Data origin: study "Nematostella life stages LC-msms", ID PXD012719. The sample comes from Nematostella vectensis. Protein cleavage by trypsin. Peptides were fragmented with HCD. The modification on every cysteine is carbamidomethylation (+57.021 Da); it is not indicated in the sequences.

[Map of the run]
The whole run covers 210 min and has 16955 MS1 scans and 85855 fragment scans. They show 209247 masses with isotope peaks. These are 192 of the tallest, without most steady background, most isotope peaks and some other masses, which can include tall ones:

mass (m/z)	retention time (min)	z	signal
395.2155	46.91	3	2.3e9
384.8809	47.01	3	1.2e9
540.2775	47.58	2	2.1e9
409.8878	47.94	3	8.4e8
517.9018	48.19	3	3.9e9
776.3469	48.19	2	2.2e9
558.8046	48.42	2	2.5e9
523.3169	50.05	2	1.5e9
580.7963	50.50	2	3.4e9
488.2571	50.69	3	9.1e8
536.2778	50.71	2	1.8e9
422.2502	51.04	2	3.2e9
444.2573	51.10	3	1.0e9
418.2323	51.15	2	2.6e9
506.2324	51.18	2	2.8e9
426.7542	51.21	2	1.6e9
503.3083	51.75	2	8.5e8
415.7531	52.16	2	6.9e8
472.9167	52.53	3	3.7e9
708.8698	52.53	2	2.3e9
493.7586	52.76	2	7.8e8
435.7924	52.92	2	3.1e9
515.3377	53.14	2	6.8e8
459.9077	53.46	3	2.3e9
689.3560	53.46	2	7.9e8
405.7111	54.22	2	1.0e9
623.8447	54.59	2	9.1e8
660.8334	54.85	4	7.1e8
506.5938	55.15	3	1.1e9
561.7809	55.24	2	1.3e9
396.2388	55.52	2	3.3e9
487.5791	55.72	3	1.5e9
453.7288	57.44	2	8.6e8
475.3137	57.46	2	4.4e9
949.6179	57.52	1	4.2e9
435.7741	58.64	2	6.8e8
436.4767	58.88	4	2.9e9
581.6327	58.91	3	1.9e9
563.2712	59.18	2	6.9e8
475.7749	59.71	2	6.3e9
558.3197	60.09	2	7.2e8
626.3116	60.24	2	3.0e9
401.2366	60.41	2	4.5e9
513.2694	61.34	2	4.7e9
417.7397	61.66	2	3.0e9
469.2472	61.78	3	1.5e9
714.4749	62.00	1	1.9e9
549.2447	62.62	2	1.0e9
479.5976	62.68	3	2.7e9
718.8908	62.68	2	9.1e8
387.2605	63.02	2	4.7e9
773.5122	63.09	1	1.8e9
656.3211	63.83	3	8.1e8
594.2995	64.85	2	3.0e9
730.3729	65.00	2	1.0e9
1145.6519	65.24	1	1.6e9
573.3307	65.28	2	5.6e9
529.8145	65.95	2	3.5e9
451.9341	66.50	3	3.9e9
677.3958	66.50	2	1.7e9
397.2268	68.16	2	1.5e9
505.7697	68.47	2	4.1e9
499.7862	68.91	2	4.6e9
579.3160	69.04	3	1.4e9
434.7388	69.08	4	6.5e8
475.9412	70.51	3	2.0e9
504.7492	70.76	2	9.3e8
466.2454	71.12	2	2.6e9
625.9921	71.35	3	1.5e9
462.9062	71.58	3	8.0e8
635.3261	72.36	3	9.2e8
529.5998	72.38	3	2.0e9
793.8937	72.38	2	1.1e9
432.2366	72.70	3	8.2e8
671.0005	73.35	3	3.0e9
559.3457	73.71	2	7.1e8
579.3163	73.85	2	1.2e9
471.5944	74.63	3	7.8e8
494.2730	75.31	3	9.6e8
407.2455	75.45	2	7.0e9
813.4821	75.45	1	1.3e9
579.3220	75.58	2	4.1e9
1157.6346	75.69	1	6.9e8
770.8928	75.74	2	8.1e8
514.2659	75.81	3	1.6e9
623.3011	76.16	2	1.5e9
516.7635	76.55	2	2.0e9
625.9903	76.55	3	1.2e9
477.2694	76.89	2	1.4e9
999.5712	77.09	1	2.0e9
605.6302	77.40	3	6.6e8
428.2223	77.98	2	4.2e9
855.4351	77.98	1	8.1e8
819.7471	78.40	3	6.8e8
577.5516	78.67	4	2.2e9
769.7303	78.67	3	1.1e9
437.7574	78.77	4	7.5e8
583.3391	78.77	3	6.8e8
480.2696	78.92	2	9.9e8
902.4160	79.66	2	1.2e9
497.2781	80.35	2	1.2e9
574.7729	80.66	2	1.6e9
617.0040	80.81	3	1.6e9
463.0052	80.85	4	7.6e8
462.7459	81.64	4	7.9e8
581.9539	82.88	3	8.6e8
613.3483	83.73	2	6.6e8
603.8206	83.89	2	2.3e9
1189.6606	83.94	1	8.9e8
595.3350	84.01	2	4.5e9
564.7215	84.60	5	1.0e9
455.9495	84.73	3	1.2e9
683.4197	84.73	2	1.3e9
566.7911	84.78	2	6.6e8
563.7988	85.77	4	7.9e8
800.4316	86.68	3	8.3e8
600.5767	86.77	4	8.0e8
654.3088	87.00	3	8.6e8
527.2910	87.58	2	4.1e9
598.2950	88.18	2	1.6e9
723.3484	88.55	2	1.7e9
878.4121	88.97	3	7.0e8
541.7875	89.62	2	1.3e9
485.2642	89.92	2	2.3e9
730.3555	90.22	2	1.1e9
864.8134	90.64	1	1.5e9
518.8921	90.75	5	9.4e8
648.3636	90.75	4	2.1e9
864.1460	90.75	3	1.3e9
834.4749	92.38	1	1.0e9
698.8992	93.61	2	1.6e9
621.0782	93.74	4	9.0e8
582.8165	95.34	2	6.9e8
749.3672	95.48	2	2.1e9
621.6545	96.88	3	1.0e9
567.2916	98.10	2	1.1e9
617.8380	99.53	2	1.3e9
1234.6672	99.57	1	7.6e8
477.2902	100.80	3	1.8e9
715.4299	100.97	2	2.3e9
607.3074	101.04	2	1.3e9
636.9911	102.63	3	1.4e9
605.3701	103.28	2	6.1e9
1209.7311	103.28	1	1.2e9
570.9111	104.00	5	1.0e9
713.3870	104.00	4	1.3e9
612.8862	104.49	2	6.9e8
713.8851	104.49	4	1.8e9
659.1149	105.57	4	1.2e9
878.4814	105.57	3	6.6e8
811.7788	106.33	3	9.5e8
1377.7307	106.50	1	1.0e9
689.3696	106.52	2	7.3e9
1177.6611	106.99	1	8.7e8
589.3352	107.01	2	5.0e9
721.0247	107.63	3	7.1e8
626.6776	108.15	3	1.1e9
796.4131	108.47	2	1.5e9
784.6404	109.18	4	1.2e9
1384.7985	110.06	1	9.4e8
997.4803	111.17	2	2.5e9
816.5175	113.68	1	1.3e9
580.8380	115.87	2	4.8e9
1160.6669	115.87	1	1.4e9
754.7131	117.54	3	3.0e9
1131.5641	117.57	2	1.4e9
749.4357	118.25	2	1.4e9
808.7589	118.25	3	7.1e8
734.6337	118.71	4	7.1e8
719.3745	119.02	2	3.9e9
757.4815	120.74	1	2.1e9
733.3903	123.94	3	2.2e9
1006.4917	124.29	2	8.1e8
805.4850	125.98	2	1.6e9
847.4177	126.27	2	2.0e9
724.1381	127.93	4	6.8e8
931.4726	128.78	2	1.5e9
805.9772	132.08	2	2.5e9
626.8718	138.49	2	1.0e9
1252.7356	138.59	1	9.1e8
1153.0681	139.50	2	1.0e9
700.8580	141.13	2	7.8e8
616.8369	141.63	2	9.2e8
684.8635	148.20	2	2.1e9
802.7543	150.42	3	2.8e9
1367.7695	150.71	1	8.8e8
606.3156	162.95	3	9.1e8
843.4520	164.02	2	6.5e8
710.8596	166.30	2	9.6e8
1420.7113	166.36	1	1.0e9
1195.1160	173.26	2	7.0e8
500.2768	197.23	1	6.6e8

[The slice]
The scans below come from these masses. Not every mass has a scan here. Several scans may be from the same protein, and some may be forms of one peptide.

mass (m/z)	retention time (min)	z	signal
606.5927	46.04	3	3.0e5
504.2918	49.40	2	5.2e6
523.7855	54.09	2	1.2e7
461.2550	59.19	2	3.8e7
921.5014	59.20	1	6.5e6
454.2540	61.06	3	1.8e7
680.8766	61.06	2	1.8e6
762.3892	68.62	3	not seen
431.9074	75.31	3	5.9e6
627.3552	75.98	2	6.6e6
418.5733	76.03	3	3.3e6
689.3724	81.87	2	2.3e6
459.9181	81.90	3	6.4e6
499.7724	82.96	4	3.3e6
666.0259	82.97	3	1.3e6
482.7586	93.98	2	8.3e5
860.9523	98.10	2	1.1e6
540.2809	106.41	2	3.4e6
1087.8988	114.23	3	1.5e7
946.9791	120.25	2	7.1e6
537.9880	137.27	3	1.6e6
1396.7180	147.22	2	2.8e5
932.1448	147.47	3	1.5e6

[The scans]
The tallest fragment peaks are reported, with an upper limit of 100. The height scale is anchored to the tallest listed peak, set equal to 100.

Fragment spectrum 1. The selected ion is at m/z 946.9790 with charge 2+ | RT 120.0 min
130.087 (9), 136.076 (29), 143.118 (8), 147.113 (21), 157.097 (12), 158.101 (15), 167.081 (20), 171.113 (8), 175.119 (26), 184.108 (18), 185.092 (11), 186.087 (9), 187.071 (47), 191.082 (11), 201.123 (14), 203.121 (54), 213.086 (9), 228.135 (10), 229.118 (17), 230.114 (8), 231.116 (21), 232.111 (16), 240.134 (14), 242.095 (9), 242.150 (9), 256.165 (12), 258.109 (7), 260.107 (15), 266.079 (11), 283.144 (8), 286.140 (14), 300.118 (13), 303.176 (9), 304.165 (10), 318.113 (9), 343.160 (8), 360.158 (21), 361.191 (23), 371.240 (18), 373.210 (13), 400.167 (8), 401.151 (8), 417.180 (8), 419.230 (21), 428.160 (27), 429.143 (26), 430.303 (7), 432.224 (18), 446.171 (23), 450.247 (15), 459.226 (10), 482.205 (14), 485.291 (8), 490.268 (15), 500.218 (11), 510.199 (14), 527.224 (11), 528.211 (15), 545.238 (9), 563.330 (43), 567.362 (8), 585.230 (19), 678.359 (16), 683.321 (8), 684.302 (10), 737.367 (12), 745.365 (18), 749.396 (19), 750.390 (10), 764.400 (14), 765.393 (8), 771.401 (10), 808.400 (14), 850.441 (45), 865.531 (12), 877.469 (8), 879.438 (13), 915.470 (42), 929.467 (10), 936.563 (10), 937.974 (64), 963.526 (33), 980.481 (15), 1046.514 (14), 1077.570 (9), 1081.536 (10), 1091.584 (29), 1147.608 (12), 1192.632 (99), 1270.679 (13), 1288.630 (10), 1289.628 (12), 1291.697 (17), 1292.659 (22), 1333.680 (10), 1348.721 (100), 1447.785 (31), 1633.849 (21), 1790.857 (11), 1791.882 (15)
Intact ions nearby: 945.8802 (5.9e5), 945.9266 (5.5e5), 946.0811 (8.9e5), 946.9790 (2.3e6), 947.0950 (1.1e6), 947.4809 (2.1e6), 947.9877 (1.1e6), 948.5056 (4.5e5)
Peptide: QMGEVGVTQLTADLFQR
Posterior probability: 99%
Other candidates: none close
Protein: JmjC domain-containing protein (NEMVEDRAFT_v1g248390, A7T0R8)
Ion assignments:
ion	m/z
y1	175.12
y2	303.18
y3	450.25
y4	563.33
y5	678.36
y6	749.40
y7	850.44
y8	963.53
y9	1091.58
y10	1192.63
y11	1291.70
y12	1348.72
y13	1447.79
y15	1633.85
b2	260.11
b4	446.17
b5	545.24
b2-H2O	242.10
b4-H2O	428.16
b4-NH3	429.14
b5-H2O	527.22
b5-NH3	528.21
b6-NH3	585.23
b7-H2O	683.32
b7-NH3	684.30
a2	232.11
parent-H2O++	937.97
internal VG	157.10
internal GE	187.07
internal VT	201.12
internal EV	229.12
internal TQ	230.11
internal QL	242.15
internal VGV	256.17
internal GEV	286.14
internal MGE	318.11
internal GEVG	343.16
internal MGEV	417.18

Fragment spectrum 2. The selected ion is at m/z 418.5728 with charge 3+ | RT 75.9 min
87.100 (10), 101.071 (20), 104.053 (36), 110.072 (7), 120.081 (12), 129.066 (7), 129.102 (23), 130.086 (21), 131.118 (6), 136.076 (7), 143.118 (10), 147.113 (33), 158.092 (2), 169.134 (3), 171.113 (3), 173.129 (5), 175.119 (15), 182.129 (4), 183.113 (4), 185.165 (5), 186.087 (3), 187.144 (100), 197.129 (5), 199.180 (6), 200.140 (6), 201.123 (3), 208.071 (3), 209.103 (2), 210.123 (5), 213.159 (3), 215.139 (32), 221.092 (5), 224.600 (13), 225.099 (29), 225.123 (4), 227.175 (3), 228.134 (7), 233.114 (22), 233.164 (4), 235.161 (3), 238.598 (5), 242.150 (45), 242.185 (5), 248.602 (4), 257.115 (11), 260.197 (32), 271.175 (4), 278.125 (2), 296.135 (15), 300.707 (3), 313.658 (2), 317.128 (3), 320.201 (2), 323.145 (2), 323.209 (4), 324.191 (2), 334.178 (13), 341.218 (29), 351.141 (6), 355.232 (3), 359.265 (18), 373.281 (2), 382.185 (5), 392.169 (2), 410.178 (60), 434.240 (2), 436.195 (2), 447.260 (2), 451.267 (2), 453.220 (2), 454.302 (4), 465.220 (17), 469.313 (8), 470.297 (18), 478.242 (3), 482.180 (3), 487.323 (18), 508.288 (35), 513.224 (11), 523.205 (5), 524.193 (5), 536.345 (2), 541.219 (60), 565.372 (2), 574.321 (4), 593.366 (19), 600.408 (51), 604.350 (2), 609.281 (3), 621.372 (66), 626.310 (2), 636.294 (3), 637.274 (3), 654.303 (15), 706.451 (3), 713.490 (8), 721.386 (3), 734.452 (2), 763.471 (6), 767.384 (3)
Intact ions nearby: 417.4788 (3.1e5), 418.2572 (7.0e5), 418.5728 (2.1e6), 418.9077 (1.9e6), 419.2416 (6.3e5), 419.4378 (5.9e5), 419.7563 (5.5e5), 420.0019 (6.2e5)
Peptide: SHANMLLQVLK
Posterior probability: 99%
Other candidates: none close
Protein: tRNA (cytosine(34)-C(5))-methyltransferase (NEMVEDRAFT_v1g20689, A7SAM8)
Ion assignments:
ion	m/z
y1	147.11
y2	260.20
y3	359.27
y4	487.32
y5	600.41
y5++	300.71
y6	713.49
b2	225.10
b3	296.14
b4	410.18
b5	541.22
b6	654.30
b7	767.38
y1-H2O	129.10
y1-NH3	130.09
y2-H2O	242.19
y4-H2O	469.31
y4-NH3	470.30
b3-H2O	278.13
b4-H2O	392.17
b5-H2O	523.21
b5-NH3	524.19
b6-H2O	636.29
b6-NH3	637.27
a4	382.19
a5	513.22
a6	626.31
internal ANM	317.13
internal HAN	323.15
internal LQV	341.22
internal LLQ	355.23
internal LLQV	454.30
Q immonium	101.07
M immonium	104.05
H immonium	110.07

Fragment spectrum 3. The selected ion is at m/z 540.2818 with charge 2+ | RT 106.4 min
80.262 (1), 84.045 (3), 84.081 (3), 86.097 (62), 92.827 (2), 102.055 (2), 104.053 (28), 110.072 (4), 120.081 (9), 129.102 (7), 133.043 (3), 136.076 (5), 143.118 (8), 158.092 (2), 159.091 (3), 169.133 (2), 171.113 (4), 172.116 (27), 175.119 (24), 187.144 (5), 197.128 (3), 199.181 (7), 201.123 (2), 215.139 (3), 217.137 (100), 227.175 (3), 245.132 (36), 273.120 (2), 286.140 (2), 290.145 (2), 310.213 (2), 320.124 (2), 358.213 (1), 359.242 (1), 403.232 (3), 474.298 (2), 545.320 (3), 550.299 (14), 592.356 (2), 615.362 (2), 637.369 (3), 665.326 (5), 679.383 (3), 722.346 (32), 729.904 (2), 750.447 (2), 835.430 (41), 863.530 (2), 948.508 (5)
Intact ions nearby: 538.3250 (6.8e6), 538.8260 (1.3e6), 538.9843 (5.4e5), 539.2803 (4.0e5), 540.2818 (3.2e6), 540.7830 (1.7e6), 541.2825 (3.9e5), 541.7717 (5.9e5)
Peptide: MLLGDFIDR
Posterior probability: 99%
Other candidates: none close
Protein: JmjC domain-containing protein (NEMVEDRAFT_v1g248390, A7T0R8)
Ion assignments:
ion	m/z
y1	175.12
y2	290.15
y3	403.23
y4	550.30
y5	665.33
y6	722.35
y7	835.43
y8	948.51
b2	245.13
b3	358.21
y1-NH3	158.09
y2-NH3	273.12
a2	217.14
internal LG-CO	143.12
internal LG	171.11
internal LL-CO	199.18
internal LL	227.18
internal LGD	286.14
internal GDF	320.12
L/I immonium	86.10
M immonium	104.05
F immonium	120.08

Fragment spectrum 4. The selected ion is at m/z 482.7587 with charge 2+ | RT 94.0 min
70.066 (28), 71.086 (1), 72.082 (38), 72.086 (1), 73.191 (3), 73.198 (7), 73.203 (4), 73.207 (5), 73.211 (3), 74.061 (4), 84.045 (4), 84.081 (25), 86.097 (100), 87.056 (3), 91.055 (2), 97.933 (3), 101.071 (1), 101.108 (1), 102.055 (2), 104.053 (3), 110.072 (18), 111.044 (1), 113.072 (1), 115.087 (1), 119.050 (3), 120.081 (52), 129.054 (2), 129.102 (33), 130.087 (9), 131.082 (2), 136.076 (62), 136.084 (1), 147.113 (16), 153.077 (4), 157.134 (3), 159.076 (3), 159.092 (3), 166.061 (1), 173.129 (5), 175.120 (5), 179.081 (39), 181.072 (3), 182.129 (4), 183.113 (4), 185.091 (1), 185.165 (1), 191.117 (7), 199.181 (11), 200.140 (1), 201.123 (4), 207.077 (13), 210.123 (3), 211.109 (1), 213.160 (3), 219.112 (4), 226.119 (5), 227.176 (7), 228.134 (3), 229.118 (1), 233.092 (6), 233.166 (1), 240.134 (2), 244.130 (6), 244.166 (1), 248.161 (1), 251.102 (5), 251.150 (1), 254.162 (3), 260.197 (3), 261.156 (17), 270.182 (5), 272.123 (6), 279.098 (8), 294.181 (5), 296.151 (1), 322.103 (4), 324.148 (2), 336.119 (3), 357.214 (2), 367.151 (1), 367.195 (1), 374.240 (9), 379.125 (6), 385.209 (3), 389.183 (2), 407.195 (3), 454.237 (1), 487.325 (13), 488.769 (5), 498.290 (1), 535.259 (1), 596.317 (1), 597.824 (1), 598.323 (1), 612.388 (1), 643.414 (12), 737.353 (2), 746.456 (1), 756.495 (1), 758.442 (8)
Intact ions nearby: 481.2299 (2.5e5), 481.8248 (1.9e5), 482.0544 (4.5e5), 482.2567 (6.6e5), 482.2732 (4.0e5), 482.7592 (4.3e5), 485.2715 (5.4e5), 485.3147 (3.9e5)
Peptide: [Carbamyl]-YDGVLLNK
Posterior probability: 90%
Other candidates: none close
Protein: Large ribosomal subunit protein uL5 (NEMVEDRAFT_v1g193684, A7SUJ1)
Ion assignments:
ion	m/z
y1	147.11
y2	261.16
y3	374.24
y4	487.33
y4++	244.17
y6	643.41
y7	758.44
b1	207.08
b2	322.10
b3	379.13
y1-H2O	129.10
y1-NH3	130.09
y2-NH3	244.13
y3-NH3	357.21
a1	179.08
internal VL-CO	185.17
internal LL-CO	199.18
internal LN-CO	200.14
internal VL	213.16
internal LL	227.18
internal LN	228.13
internal GVL	270.18
internal DGV	272.12
internal DGVL	385.21
V immonium	72.08
K-NH3 immonium	84.08
L/I immonium	86.10
N immonium	87.06
K immonium	101.11
Y immonium	136.08

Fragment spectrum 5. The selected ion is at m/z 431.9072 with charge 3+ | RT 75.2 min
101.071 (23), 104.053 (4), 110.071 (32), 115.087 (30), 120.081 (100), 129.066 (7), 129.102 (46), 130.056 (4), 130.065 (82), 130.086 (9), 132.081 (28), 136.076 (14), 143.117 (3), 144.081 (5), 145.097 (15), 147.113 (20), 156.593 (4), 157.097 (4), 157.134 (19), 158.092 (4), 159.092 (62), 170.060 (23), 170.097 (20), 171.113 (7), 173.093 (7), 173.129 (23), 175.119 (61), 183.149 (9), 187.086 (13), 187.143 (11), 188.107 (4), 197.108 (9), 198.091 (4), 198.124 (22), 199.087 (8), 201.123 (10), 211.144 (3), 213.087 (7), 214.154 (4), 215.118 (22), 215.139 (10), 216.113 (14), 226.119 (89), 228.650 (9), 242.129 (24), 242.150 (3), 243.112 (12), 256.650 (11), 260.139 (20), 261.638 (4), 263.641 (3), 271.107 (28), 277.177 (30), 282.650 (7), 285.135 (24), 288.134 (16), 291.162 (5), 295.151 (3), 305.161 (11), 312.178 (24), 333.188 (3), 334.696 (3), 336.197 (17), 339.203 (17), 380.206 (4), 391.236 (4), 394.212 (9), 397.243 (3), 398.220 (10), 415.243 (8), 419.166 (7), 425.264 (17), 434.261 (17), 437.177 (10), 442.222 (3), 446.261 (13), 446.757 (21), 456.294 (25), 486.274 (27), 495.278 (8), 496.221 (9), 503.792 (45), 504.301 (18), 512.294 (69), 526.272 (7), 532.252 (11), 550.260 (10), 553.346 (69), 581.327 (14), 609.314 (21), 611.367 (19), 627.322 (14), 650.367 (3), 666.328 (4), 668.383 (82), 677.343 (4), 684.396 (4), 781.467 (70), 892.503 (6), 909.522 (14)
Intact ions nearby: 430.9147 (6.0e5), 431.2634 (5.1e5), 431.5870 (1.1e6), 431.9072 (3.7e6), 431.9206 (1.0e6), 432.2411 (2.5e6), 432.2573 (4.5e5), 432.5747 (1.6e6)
Peptide: WTPQLGVSLHR
Posterior probability: 99%
Other candidates: none close
Protein: tRNA (cytosine(34)-C(5))-methyltransferase (NEMVEDRAFT_v1g20689, A7SAM8)
Ion assignments:
ion	m/z
y1	175.12
y2	312.18
y2++	156.59
y3	425.26
y4	512.29
y4++	256.65
y5	611.37
y6	668.38
y6++	334.70
y7	781.47
y7++	391.24
y8	909.52
y9++	503.79
y9+++	336.20
b2	288.13
y1-NH3	158.09
y2-NH3	295.15
y6-H2O	650.37
y8-NH3	892.50
y8-H2O++	446.26
y8-NH3++	446.76
y9-NH3++	495.28
b4-NH3	496.22
b6-NH3	666.33
a2	260.14
internal PQL	339.20
Q immonium	101.07
H immonium	110.07
W immonium	159.09

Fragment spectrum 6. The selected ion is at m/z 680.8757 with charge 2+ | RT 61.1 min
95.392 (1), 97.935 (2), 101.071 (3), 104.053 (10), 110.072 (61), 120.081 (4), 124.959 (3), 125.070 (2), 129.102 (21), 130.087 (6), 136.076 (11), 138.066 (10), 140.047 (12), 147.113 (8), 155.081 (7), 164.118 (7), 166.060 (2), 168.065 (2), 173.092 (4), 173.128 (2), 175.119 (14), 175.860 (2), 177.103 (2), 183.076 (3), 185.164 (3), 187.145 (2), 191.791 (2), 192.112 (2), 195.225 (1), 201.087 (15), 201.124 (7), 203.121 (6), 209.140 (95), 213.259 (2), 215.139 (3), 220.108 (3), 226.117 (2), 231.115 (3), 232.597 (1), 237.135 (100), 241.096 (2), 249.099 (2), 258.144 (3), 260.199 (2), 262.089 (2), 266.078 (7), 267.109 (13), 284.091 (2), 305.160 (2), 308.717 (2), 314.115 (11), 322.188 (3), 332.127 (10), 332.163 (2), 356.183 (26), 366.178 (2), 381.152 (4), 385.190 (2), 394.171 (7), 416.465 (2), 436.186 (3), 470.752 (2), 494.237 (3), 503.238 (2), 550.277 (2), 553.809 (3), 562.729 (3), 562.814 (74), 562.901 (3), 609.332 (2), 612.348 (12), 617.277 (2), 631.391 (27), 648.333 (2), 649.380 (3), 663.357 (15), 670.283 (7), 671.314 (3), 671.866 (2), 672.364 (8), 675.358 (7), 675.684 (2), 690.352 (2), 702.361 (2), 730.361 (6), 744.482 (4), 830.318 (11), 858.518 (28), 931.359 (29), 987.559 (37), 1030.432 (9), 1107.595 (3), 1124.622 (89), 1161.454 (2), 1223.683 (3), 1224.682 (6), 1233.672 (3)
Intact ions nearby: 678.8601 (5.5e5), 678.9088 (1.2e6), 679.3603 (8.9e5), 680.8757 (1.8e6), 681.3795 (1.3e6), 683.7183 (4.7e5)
Peptide: HVHENLPLVFR
Posterior probability: 99%
Other candidates: none close
Protein: JmjC domain-containing protein (NEMVEDRAFT_v1g248390, A7T0R8)
Ion assignments:
ion	m/z
y1	175.12
y2	322.19
y5	631.39
y6	744.48
y7	858.52
y8	987.56
y9	1124.62
y9++	562.81
y10	1223.68
y10++	612.35
b2	237.14
b4	503.24
b5	617.28
b6	730.36
b8++	470.75
y2-NH3	305.16
y9-NH3	1107.60
y9-H2O++	553.81
b3-H2O	356.18
a2	209.14
parent-H2O++	671.87
parent-NH3++	672.36
internal HE-H2O	249.10
internal HE	267.11
internal VHE	366.18
internal HEN	381.15
internal HENL	494.24
H immonium	110.07
F immonium	120.08

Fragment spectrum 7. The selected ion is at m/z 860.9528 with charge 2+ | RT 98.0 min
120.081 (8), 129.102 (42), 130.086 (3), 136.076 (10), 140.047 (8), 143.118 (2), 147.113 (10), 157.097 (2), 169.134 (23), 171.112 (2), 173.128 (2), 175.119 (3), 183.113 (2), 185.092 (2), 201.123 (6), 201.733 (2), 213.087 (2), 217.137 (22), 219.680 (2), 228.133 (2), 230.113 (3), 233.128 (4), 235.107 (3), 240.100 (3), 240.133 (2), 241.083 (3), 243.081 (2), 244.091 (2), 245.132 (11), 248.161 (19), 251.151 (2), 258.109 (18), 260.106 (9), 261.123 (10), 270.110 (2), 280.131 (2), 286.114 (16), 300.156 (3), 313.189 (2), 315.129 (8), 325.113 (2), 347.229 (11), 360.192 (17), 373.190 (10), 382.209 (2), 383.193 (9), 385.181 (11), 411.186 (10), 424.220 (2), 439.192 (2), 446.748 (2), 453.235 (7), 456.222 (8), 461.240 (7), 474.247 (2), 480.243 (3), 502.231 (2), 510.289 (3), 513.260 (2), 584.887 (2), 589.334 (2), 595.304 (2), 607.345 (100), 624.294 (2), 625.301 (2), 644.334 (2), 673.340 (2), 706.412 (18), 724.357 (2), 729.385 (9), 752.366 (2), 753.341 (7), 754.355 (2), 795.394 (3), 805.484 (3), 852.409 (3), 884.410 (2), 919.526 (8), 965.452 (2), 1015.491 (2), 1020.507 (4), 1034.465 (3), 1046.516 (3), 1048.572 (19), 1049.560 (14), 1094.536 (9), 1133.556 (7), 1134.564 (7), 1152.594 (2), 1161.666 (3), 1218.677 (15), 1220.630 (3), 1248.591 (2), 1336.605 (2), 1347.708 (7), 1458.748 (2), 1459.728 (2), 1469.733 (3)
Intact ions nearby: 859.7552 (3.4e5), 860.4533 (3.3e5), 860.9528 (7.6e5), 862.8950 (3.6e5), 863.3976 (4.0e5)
Peptide: LMQEGIENVVPYVTK isolated at M+1
Posterior probability: 99%
Other candidates: none close
Protein: tRNA (cytosine(34)-C(5))-methyltransferase (NEMVEDRAFT_v1g20689, A7SAM8)
Ion assignments:
ion	m/z
y1	147.11
y2	248.16
y3	347.23
y4	510.29
y5	607.35
y6	706.41
y7	805.48
y8	919.53
y9	1048.57
y11	1218.68
y12	1347.71
b2	245.13
b3	373.19
b4	502.23
y1-H2O	129.10
y1-NH3	130.09
y5-H2O	589.33
y13-NH3	1458.75
y13-H2O++	729.39
y14-NH3++	795.39
a2	217.14
internal GI-CO	143.12
internal GI	171.11
internal VT-CO	173.13
internal VT-H2O	183.11
internal VT	201.12
internal QE-CO	230.11
internal PY-CO	233.13
internal QE-H2O	240.10
internal EN	244.09
internal QE	258.11
internal MQ	260.11
internal PY	261.12
internal EGI	300.16
internal NVV	313.19
internal QEG	315.13
internal VPY	360.19
internal PYVT	461.24
Y immonium	136.08

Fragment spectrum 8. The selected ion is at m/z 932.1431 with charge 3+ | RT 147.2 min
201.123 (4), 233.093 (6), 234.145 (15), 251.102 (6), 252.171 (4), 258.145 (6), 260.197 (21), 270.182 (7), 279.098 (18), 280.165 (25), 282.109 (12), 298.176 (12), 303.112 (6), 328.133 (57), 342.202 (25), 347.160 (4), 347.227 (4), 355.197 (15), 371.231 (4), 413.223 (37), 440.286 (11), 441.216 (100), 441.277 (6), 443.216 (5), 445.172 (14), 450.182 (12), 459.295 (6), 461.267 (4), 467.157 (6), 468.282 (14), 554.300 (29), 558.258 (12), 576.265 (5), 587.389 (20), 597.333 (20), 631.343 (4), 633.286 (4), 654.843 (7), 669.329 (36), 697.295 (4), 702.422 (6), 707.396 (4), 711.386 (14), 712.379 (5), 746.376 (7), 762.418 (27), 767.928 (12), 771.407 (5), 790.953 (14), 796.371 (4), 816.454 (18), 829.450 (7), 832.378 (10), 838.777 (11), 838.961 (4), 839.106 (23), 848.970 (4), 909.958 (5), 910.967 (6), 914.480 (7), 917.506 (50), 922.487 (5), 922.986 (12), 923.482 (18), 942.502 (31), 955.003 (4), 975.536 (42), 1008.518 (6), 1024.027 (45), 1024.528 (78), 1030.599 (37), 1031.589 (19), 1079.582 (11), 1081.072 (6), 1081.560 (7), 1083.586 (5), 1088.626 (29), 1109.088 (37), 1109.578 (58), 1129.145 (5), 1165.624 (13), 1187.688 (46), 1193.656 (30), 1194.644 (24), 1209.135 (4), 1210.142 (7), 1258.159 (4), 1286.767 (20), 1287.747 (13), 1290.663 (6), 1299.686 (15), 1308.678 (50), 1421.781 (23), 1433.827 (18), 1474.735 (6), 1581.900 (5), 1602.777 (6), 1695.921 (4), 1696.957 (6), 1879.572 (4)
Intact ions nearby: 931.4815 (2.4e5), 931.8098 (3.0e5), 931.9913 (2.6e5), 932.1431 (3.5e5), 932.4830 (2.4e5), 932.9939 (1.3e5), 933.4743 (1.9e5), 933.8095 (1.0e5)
Peptide: YDPSIGIYGMDFFVVLGRPGFNISK isolated at M+2
Posterior probability: 99%
Other candidates: none close
Protein: Large ribosomal subunit protein uL5 (NEMVEDRAFT_v1g193684, A7SUJ1)
Ion assignments:
ion	m/z
y2	234.15
y3	347.23
y4	461.27
y7	762.42
y9	975.54
y10	1088.63
y11	1187.69
y12	1286.77
y13	1433.83
y14++	790.95
y15	1695.92
y17++	942.50
y18++	1024.03
y20++	1109.09
y21++	1165.62
y22++	1209.14
y23+++	838.78
b2	279.10
b5	576.27
b6	633.29
b7	746.38
b4-H2O	445.17
b5-H2O	558.26
a2	251.10
internal SIG	258.15
internal VLG	270.18
internal PSI-H2O	280.17
internal PSI	298.18
internal PSIG	355.20
internal SIGI	371.23
internal FVVL	459.30
internal YGMD	467.16
internal PSIGI	468.28
internal PSIGIY	631.34
y23+++ 13C	839.11
y18++ 13C	1024.53

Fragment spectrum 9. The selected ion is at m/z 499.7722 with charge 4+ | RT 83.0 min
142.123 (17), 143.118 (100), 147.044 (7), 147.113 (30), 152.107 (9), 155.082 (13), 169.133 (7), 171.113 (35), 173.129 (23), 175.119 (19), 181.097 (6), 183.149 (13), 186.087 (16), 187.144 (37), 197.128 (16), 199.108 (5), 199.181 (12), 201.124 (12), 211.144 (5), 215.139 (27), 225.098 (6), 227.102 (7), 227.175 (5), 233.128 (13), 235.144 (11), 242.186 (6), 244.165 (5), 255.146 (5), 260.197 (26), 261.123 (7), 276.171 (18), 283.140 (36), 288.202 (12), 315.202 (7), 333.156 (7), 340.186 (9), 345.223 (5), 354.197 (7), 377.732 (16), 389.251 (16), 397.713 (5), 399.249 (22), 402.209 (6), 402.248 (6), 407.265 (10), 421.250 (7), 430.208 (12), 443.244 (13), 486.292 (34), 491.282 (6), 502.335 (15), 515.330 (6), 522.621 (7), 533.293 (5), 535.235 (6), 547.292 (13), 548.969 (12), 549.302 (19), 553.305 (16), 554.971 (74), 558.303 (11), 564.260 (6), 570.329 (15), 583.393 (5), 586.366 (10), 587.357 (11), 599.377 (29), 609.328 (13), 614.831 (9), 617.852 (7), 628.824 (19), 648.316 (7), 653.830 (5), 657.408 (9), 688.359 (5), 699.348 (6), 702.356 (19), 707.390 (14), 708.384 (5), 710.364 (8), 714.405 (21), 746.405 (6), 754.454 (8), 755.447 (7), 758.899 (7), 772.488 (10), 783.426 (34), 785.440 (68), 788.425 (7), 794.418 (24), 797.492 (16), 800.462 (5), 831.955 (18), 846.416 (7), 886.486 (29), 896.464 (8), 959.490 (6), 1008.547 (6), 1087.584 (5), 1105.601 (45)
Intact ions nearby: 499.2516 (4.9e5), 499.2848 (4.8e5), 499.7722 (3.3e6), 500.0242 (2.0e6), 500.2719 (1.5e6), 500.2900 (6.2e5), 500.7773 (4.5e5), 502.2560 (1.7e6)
Peptide: AVYPGQFKPTISHYFIK
Posterior probability: 99%
Other candidates: none close
Protein: protein acetyllysine N-acetyltransferase (NEMVEDRAFT_v1g83259, A7RIU3)
Ion assignments:
ion	m/z
y1	147.11
y2	260.20
y3	407.27
y4	570.33
y5	707.39
y5++	354.20
y6	794.42
y6++	397.71
y8	1008.55
y9	1105.60
y9++	553.31
y13++	783.43
y13+++	522.62
y14++	831.96
y14+++	554.97
y15+++	609.33
b2	171.11
y2-H2O	242.19
y9-H2O	1087.58
y12-NH3++	746.41
a2	143.12
internal PGQ	283.14
internal GQF	333.16
internal PGQF	430.21
internal PGQFK	558.30
internal PTISHY	699.35

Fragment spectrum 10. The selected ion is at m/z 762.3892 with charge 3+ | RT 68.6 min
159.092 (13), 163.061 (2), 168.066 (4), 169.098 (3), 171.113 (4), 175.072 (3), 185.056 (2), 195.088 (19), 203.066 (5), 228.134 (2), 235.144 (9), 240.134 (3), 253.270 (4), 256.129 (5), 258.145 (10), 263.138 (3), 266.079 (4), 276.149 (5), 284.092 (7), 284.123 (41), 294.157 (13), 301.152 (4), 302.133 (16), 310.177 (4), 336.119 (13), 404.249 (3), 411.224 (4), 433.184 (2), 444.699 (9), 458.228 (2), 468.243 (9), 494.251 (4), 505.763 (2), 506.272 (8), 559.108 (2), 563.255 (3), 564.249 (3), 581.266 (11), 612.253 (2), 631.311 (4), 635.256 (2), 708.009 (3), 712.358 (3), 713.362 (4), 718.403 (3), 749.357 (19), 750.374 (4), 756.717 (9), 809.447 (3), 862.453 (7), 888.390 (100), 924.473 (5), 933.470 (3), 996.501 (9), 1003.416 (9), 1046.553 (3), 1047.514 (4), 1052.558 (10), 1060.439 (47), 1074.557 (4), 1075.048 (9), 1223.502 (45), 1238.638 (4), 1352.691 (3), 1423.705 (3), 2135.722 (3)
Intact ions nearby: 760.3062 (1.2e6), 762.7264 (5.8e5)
Peptide: HGVAESPAIANWKDEYLKEK
Posterior probability: 99%
Other candidates: none close
Protein: JmjC domain-containing protein (NEMVEDRAFT_v1g248390, A7T0R8)
Ion assignments:
ion	m/z
y3	404.25
y6	809.45
y7	924.47
y8	1052.56
y9	1238.64
y10	1352.69
y11	1423.71
y11++	712.36
y17++	996.50
y19++	1074.56
b2	195.09
b3	294.16
b6	581.27
b8	749.36
b9	862.45
b10	933.47
b11	1047.51
y2-H2O	258.15
b3-H2O	276.15
b6-H2O	563.26
parent-NH3+++	756.72
internal GVA	228.13
internal SPA	256.13
W immonium	159.09

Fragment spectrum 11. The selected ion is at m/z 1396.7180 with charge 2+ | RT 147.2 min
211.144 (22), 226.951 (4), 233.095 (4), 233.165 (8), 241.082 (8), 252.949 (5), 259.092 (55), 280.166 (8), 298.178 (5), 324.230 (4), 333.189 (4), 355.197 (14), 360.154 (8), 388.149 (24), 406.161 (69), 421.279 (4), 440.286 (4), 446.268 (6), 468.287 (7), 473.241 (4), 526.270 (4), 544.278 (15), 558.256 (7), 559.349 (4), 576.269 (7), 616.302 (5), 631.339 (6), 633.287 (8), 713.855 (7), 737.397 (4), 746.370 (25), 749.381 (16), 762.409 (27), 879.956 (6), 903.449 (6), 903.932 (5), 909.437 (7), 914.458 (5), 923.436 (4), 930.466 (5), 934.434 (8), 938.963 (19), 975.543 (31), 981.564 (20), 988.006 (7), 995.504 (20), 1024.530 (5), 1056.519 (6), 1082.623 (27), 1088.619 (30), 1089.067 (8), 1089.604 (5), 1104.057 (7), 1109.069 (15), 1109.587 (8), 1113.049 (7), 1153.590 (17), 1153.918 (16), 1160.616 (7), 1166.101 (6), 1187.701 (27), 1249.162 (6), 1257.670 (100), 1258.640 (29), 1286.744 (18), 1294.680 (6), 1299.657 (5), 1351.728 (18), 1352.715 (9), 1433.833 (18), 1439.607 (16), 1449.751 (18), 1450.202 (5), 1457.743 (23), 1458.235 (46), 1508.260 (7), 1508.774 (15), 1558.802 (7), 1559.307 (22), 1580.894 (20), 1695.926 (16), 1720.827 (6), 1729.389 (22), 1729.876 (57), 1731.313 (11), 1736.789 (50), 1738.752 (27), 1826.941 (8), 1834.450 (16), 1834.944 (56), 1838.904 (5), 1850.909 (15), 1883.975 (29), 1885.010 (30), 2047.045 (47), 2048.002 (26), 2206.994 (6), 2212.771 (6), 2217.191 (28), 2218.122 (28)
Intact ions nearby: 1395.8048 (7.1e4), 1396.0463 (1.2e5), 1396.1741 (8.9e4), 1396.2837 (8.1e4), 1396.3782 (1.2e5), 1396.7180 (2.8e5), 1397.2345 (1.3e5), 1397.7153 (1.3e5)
Peptide: YDPSIGIYGMDFFVVLGRPGFNISK
Posterior probability: 90%
Other candidates: none close
Protein: Large ribosomal subunit protein uL5 (NEMVEDRAFT_v1g193684, A7SUJ1)
Ion assignments:
ion	m/z
y7	762.41
y9	975.54
y10	1088.62
y11	1187.70
y12	1286.74
y13	1433.83
y14	1580.89
y15	1695.93
y16	1826.94
y17	1883.98
y18	2047.05
y20	2217.19
y20++	1109.07
y23++	1257.67
b5	576.27
b6	633.29
b7	746.37
b8	909.44
y23-NH3++	1249.16
b5-H2O	558.26
internal PSI-H2O	280.17
internal PSI	298.18
internal PSIG	355.20

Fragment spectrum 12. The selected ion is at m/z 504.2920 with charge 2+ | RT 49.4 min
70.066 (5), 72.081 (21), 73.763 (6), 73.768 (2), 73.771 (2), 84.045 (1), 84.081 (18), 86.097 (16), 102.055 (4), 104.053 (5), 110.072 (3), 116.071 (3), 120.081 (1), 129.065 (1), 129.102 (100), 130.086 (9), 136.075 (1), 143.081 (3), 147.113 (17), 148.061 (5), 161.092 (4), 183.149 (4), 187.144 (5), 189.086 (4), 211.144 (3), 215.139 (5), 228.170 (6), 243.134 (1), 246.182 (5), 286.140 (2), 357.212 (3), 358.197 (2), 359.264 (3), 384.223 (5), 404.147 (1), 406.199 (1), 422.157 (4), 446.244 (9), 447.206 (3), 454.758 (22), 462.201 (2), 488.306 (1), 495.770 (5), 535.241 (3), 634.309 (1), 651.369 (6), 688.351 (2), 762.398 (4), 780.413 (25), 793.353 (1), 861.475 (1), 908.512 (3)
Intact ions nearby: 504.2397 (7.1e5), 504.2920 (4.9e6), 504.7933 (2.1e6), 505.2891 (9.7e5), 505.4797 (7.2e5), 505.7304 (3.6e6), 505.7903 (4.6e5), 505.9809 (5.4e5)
Peptide: VKEYELVK
Posterior probability: 99%
Other candidates: none close
Protein: Large ribosomal subunit protein uL5 (NEMVEDRAFT_v1g193684, A7SUJ1)
Ion assignments:
ion	m/z
y1	147.11
y2	246.18
y3	359.26
y4	488.31
y5	651.37
y6	780.41
y7	908.51
y7++	454.76
b2	228.17
b3	357.21
b6	762.40
b7	861.48
y1-H2O	129.10
y1-NH3	130.09
y7-NH3++	446.24
b2-NH3	211.14
internal EL-CO	215.14
internal EL	243.13
internal EYE-H2O	404.15
internal YEL	406.20
internal EYE	422.16
internal EYEL	535.24
V immonium	72.08
E-H2O immonium	84.05
K-NH3 immonium	84.08
L/I immonium	86.10
E immonium	102.06
Y immonium	136.08

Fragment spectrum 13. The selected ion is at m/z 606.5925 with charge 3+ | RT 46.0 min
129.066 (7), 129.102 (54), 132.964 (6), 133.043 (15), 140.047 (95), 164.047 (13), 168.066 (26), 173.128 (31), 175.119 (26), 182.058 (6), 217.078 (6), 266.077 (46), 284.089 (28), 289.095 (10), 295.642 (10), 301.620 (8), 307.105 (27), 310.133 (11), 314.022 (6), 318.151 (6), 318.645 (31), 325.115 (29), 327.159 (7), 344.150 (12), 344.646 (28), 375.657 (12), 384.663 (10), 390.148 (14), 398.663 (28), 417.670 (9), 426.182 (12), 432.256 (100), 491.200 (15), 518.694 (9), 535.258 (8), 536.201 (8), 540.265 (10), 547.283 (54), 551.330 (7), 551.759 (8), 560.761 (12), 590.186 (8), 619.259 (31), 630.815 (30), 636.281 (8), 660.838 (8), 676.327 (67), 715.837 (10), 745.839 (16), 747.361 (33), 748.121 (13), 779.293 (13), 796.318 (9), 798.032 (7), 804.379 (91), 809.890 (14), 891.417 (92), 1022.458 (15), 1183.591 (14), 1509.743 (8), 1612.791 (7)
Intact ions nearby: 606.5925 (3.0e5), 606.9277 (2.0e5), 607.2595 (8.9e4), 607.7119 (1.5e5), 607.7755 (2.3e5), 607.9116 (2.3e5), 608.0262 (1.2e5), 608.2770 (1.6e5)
Peptide: QQHNQCMSGAEDGTVR
Posterior probability: 99%
Other candidates: none close
Protein: THO complex subunit 6 homolog (NEMVEDRAFT_v1g135342, A7SWJ5)
Ion assignments:
ion	m/z
y1	175.12
y4	432.26
y5	547.28
y6	676.33
y7	747.36
y8	804.38
y9	891.42
y10	1022.46
b5	636.28
b5++	318.65
b6	796.32
b6++	398.66
b9++	536.20
b4-NH3	491.20
b5-NH3	619.26
b5-NH3++	310.13
b6-NH3	779.29
b6-NH3++	390.15
internal GA	129.07
internal QC	289.10
C(cam) immonium	133.04

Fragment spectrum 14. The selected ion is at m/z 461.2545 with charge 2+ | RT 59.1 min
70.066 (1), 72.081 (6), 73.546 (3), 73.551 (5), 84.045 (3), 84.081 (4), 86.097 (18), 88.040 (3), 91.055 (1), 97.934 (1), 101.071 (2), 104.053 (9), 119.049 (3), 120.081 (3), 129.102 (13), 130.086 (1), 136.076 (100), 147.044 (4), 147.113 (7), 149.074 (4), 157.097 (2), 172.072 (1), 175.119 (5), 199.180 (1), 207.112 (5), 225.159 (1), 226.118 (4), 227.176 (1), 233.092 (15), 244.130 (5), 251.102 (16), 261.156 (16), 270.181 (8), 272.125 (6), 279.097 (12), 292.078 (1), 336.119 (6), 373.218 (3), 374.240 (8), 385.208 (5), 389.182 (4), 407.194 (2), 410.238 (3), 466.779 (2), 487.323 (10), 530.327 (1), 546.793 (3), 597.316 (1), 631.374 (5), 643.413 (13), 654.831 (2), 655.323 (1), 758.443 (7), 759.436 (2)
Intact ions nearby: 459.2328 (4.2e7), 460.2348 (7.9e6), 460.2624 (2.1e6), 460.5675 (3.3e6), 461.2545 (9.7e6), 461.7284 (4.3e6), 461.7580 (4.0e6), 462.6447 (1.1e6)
Relative to scan 4, this peptide measures about 43.01 Da lighter. Recurring here: scan 4's y1, y2, y3, y4, y6 and y7. Shifted by that mass: scan 4's b2 to 279.10, b3 to 336.12.
Peptide: YDGVLLNK
Posterior probability: 99%
Other candidates: none close
Protein: Large ribosomal subunit protein uL5 (NEMVEDRAFT_v1g193684, A7SUJ1)
Ion assignments:
ion	m/z
y1	147.11
y2	261.16
y3	374.24
y4	487.32
y6	643.41
y7	758.44
b2	279.10
b3	336.12
y1-H2O	129.10
y1-NH3	130.09
y2-NH3	244.13
a2	251.10
internal GV	157.10
internal LL-CO	199.18
internal LL	227.18
internal GVL	270.18
internal DGV	272.13
internal DGVL	385.21
V immonium	72.08
K-NH3 immonium	84.08
L/I immonium	86.10
D immonium	88.04
Y immonium	136.08

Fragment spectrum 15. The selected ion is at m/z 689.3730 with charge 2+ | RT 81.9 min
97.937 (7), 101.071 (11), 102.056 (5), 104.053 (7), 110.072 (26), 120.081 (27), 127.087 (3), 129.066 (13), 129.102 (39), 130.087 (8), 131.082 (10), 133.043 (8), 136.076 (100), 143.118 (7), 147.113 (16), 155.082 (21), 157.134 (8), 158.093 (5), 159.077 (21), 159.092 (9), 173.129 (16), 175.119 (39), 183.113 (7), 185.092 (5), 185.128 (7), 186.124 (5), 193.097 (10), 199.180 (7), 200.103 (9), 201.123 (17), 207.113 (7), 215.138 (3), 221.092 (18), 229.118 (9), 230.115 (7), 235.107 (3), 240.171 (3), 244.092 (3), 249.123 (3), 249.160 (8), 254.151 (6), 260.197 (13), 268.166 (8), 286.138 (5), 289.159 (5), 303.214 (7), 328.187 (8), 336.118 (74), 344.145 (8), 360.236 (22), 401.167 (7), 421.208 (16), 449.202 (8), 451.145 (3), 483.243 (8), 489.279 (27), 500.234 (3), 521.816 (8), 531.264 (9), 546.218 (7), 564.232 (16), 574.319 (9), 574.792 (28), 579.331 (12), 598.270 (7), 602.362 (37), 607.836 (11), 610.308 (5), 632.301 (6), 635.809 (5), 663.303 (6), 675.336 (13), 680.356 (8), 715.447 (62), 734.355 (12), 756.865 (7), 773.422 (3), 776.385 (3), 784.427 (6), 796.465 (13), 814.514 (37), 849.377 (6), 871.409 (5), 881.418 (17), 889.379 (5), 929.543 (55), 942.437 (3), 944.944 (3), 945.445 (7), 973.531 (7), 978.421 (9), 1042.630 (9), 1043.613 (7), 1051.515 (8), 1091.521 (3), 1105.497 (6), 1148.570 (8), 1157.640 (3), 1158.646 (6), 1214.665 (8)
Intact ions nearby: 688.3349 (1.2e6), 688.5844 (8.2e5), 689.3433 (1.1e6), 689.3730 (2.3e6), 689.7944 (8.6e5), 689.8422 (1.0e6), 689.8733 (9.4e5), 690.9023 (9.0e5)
Peptide: YGDLDVLIEGKR
Posterior probability: 99%
Other candidates: none close
Protein: JmjC domain-containing protein (NEMVEDRAFT_v1g248390, A7T0R8)
Ion assignments:
ion	m/z
y1	175.12
y2	303.21
y3	360.24
y4	489.28
y5	602.36
y6	715.45
y7	814.51
y8	929.54
y9	1042.63
y9++	521.82
y10++	579.33
y11	1214.67
y11++	607.84
b2	221.09
b3	336.12
b4	449.20
b5	564.23
b6	663.30
b7	776.39
y1-NH3	158.09
b5-H2O	546.22
a2	193.10
a4	421.21
internal GK	186.12
internal DL-CO	201.12
internal DL	229.12
internal GDL	286.14
internal LDV	328.19
internal DLD	344.15
internal GDLD	401.17
E immonium	102.06
Y immonium	136.08

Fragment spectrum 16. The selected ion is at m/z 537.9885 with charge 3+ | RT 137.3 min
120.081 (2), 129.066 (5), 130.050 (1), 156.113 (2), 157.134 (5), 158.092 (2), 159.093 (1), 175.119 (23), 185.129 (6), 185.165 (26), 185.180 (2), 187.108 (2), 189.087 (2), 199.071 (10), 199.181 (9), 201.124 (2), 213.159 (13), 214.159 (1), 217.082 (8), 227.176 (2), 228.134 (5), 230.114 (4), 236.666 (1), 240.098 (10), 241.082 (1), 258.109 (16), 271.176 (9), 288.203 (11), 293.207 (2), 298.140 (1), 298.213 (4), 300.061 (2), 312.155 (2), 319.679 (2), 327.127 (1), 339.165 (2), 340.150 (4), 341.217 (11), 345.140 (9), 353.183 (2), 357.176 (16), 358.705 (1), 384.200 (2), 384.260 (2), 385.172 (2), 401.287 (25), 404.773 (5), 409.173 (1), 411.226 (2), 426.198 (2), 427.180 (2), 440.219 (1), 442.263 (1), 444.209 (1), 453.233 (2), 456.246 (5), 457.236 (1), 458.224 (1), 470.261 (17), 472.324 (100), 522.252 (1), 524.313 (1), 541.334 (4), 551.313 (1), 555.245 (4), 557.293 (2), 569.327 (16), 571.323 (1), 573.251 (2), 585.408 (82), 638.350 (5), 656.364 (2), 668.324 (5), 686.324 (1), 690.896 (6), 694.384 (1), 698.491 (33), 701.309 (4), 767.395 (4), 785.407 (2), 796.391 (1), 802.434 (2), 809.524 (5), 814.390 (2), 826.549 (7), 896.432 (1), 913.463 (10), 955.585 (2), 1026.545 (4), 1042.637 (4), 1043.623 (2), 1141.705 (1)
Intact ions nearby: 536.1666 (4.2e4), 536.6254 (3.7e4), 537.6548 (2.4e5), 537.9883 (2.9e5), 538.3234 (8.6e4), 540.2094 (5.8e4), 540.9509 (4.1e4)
Peptide: unassigned

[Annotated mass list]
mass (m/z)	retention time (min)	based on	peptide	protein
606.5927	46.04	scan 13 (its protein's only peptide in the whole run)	QQHNQCMSGAEDGTVR	THO complex subunit 6 homolog (A7SWJ5) (rests on one peptide)
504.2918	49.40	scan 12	VKEYELVK	Large ribosomal subunit protein uL5 (A7SUJ1)
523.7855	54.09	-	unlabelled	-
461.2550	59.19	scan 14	YDGVLLNK	Large ribosomal subunit protein uL5 (A7SUJ1)
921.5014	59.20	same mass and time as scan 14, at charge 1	YDGVLLNK	Large ribosomal subunit protein uL5 (A7SUJ1)
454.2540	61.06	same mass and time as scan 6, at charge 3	HVHENLPLVFR	JmjC domain-containing protein (A7T0R8)
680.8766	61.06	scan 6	HVHENLPLVFR	JmjC domain-containing protein (A7T0R8)
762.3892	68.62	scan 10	HGVAESPAIANWKDEYLKEK	JmjC domain-containing protein (A7T0R8)
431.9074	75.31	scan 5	WTPQLGVSLHR	tRNA (cytosine(34)-C(5))-methyltransferase (A7SAM8)
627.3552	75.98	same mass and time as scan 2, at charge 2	SHANMLLQVLK	tRNA (cytosine(34)-C(5))-methyltransferase (A7SAM8)
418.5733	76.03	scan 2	SHANMLLQVLK	tRNA (cytosine(34)-C(5))-methyltransferase (A7SAM8)
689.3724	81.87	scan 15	YGDLDVLIEGKR	JmjC domain-containing protein (A7T0R8)
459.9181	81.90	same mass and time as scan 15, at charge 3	YGDLDVLIEGKR	JmjC domain-containing protein (A7T0R8)
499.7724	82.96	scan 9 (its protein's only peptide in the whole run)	AVYPGQFKPTISHYFIK	protein acetyllysine N-acetyltransferase (A7RIU3) (rests on one peptide)
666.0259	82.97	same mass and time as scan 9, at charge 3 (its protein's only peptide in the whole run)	AVYPGQFKPTISHYFIK	protein acetyllysine N-acetyltransferase (A7RIU3) (rests on one peptide)
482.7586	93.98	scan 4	[Carbamyl]-YDGVLLNK	Large ribosomal subunit protein uL5 (A7SUJ1)
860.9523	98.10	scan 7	LMQEGIENVVPYVTK isolated at M+1	tRNA (cytosine(34)-C(5))-methyltransferase (A7SAM8)
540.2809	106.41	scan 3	MLLGDFIDR	JmjC domain-containing protein (A7T0R8)
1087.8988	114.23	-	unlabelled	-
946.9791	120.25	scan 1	QMGEVGVTQLTADLFQR	JmjC domain-containing protein (A7T0R8)
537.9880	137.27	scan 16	unlabelled	-
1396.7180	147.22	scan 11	YDPSIGIYGMDFFVVLGRPGFNISK	Large ribosomal subunit protein uL5 (A7SUJ1)
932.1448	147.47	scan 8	YDPSIGIYGMDFFVVLGRPGFNISK isolated at M+2	Large ribosomal subunit protein uL5 (A7SUJ1)

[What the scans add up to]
- Scans 1, 3, 6, 10 and 15: 5 peptides of JmjC domain-containing protein (NEMVEDRAFT_v1g248390, A7T0R8). These scans cover residues 32-74, 85-93 and 296-312 of its 360 residues.
- Scans 2, 5 and 7: 3 peptides of tRNA (cytosine(34)-C(5))-methyltransferase (NEMVEDRAFT_v1g20689, A7SAM8). These scans cover residues 45-55, 249-259 and 565-579 of its 668 residues.
- Scans 4, 8, 11, 12 and 14: 3 peptides of Large ribosomal subunit protein uL5 (NEMVEDRAFT_v1g193684, A7SUJ1). These scans cover residues 78-85, 108-132 and 159-166 of its 166 residues.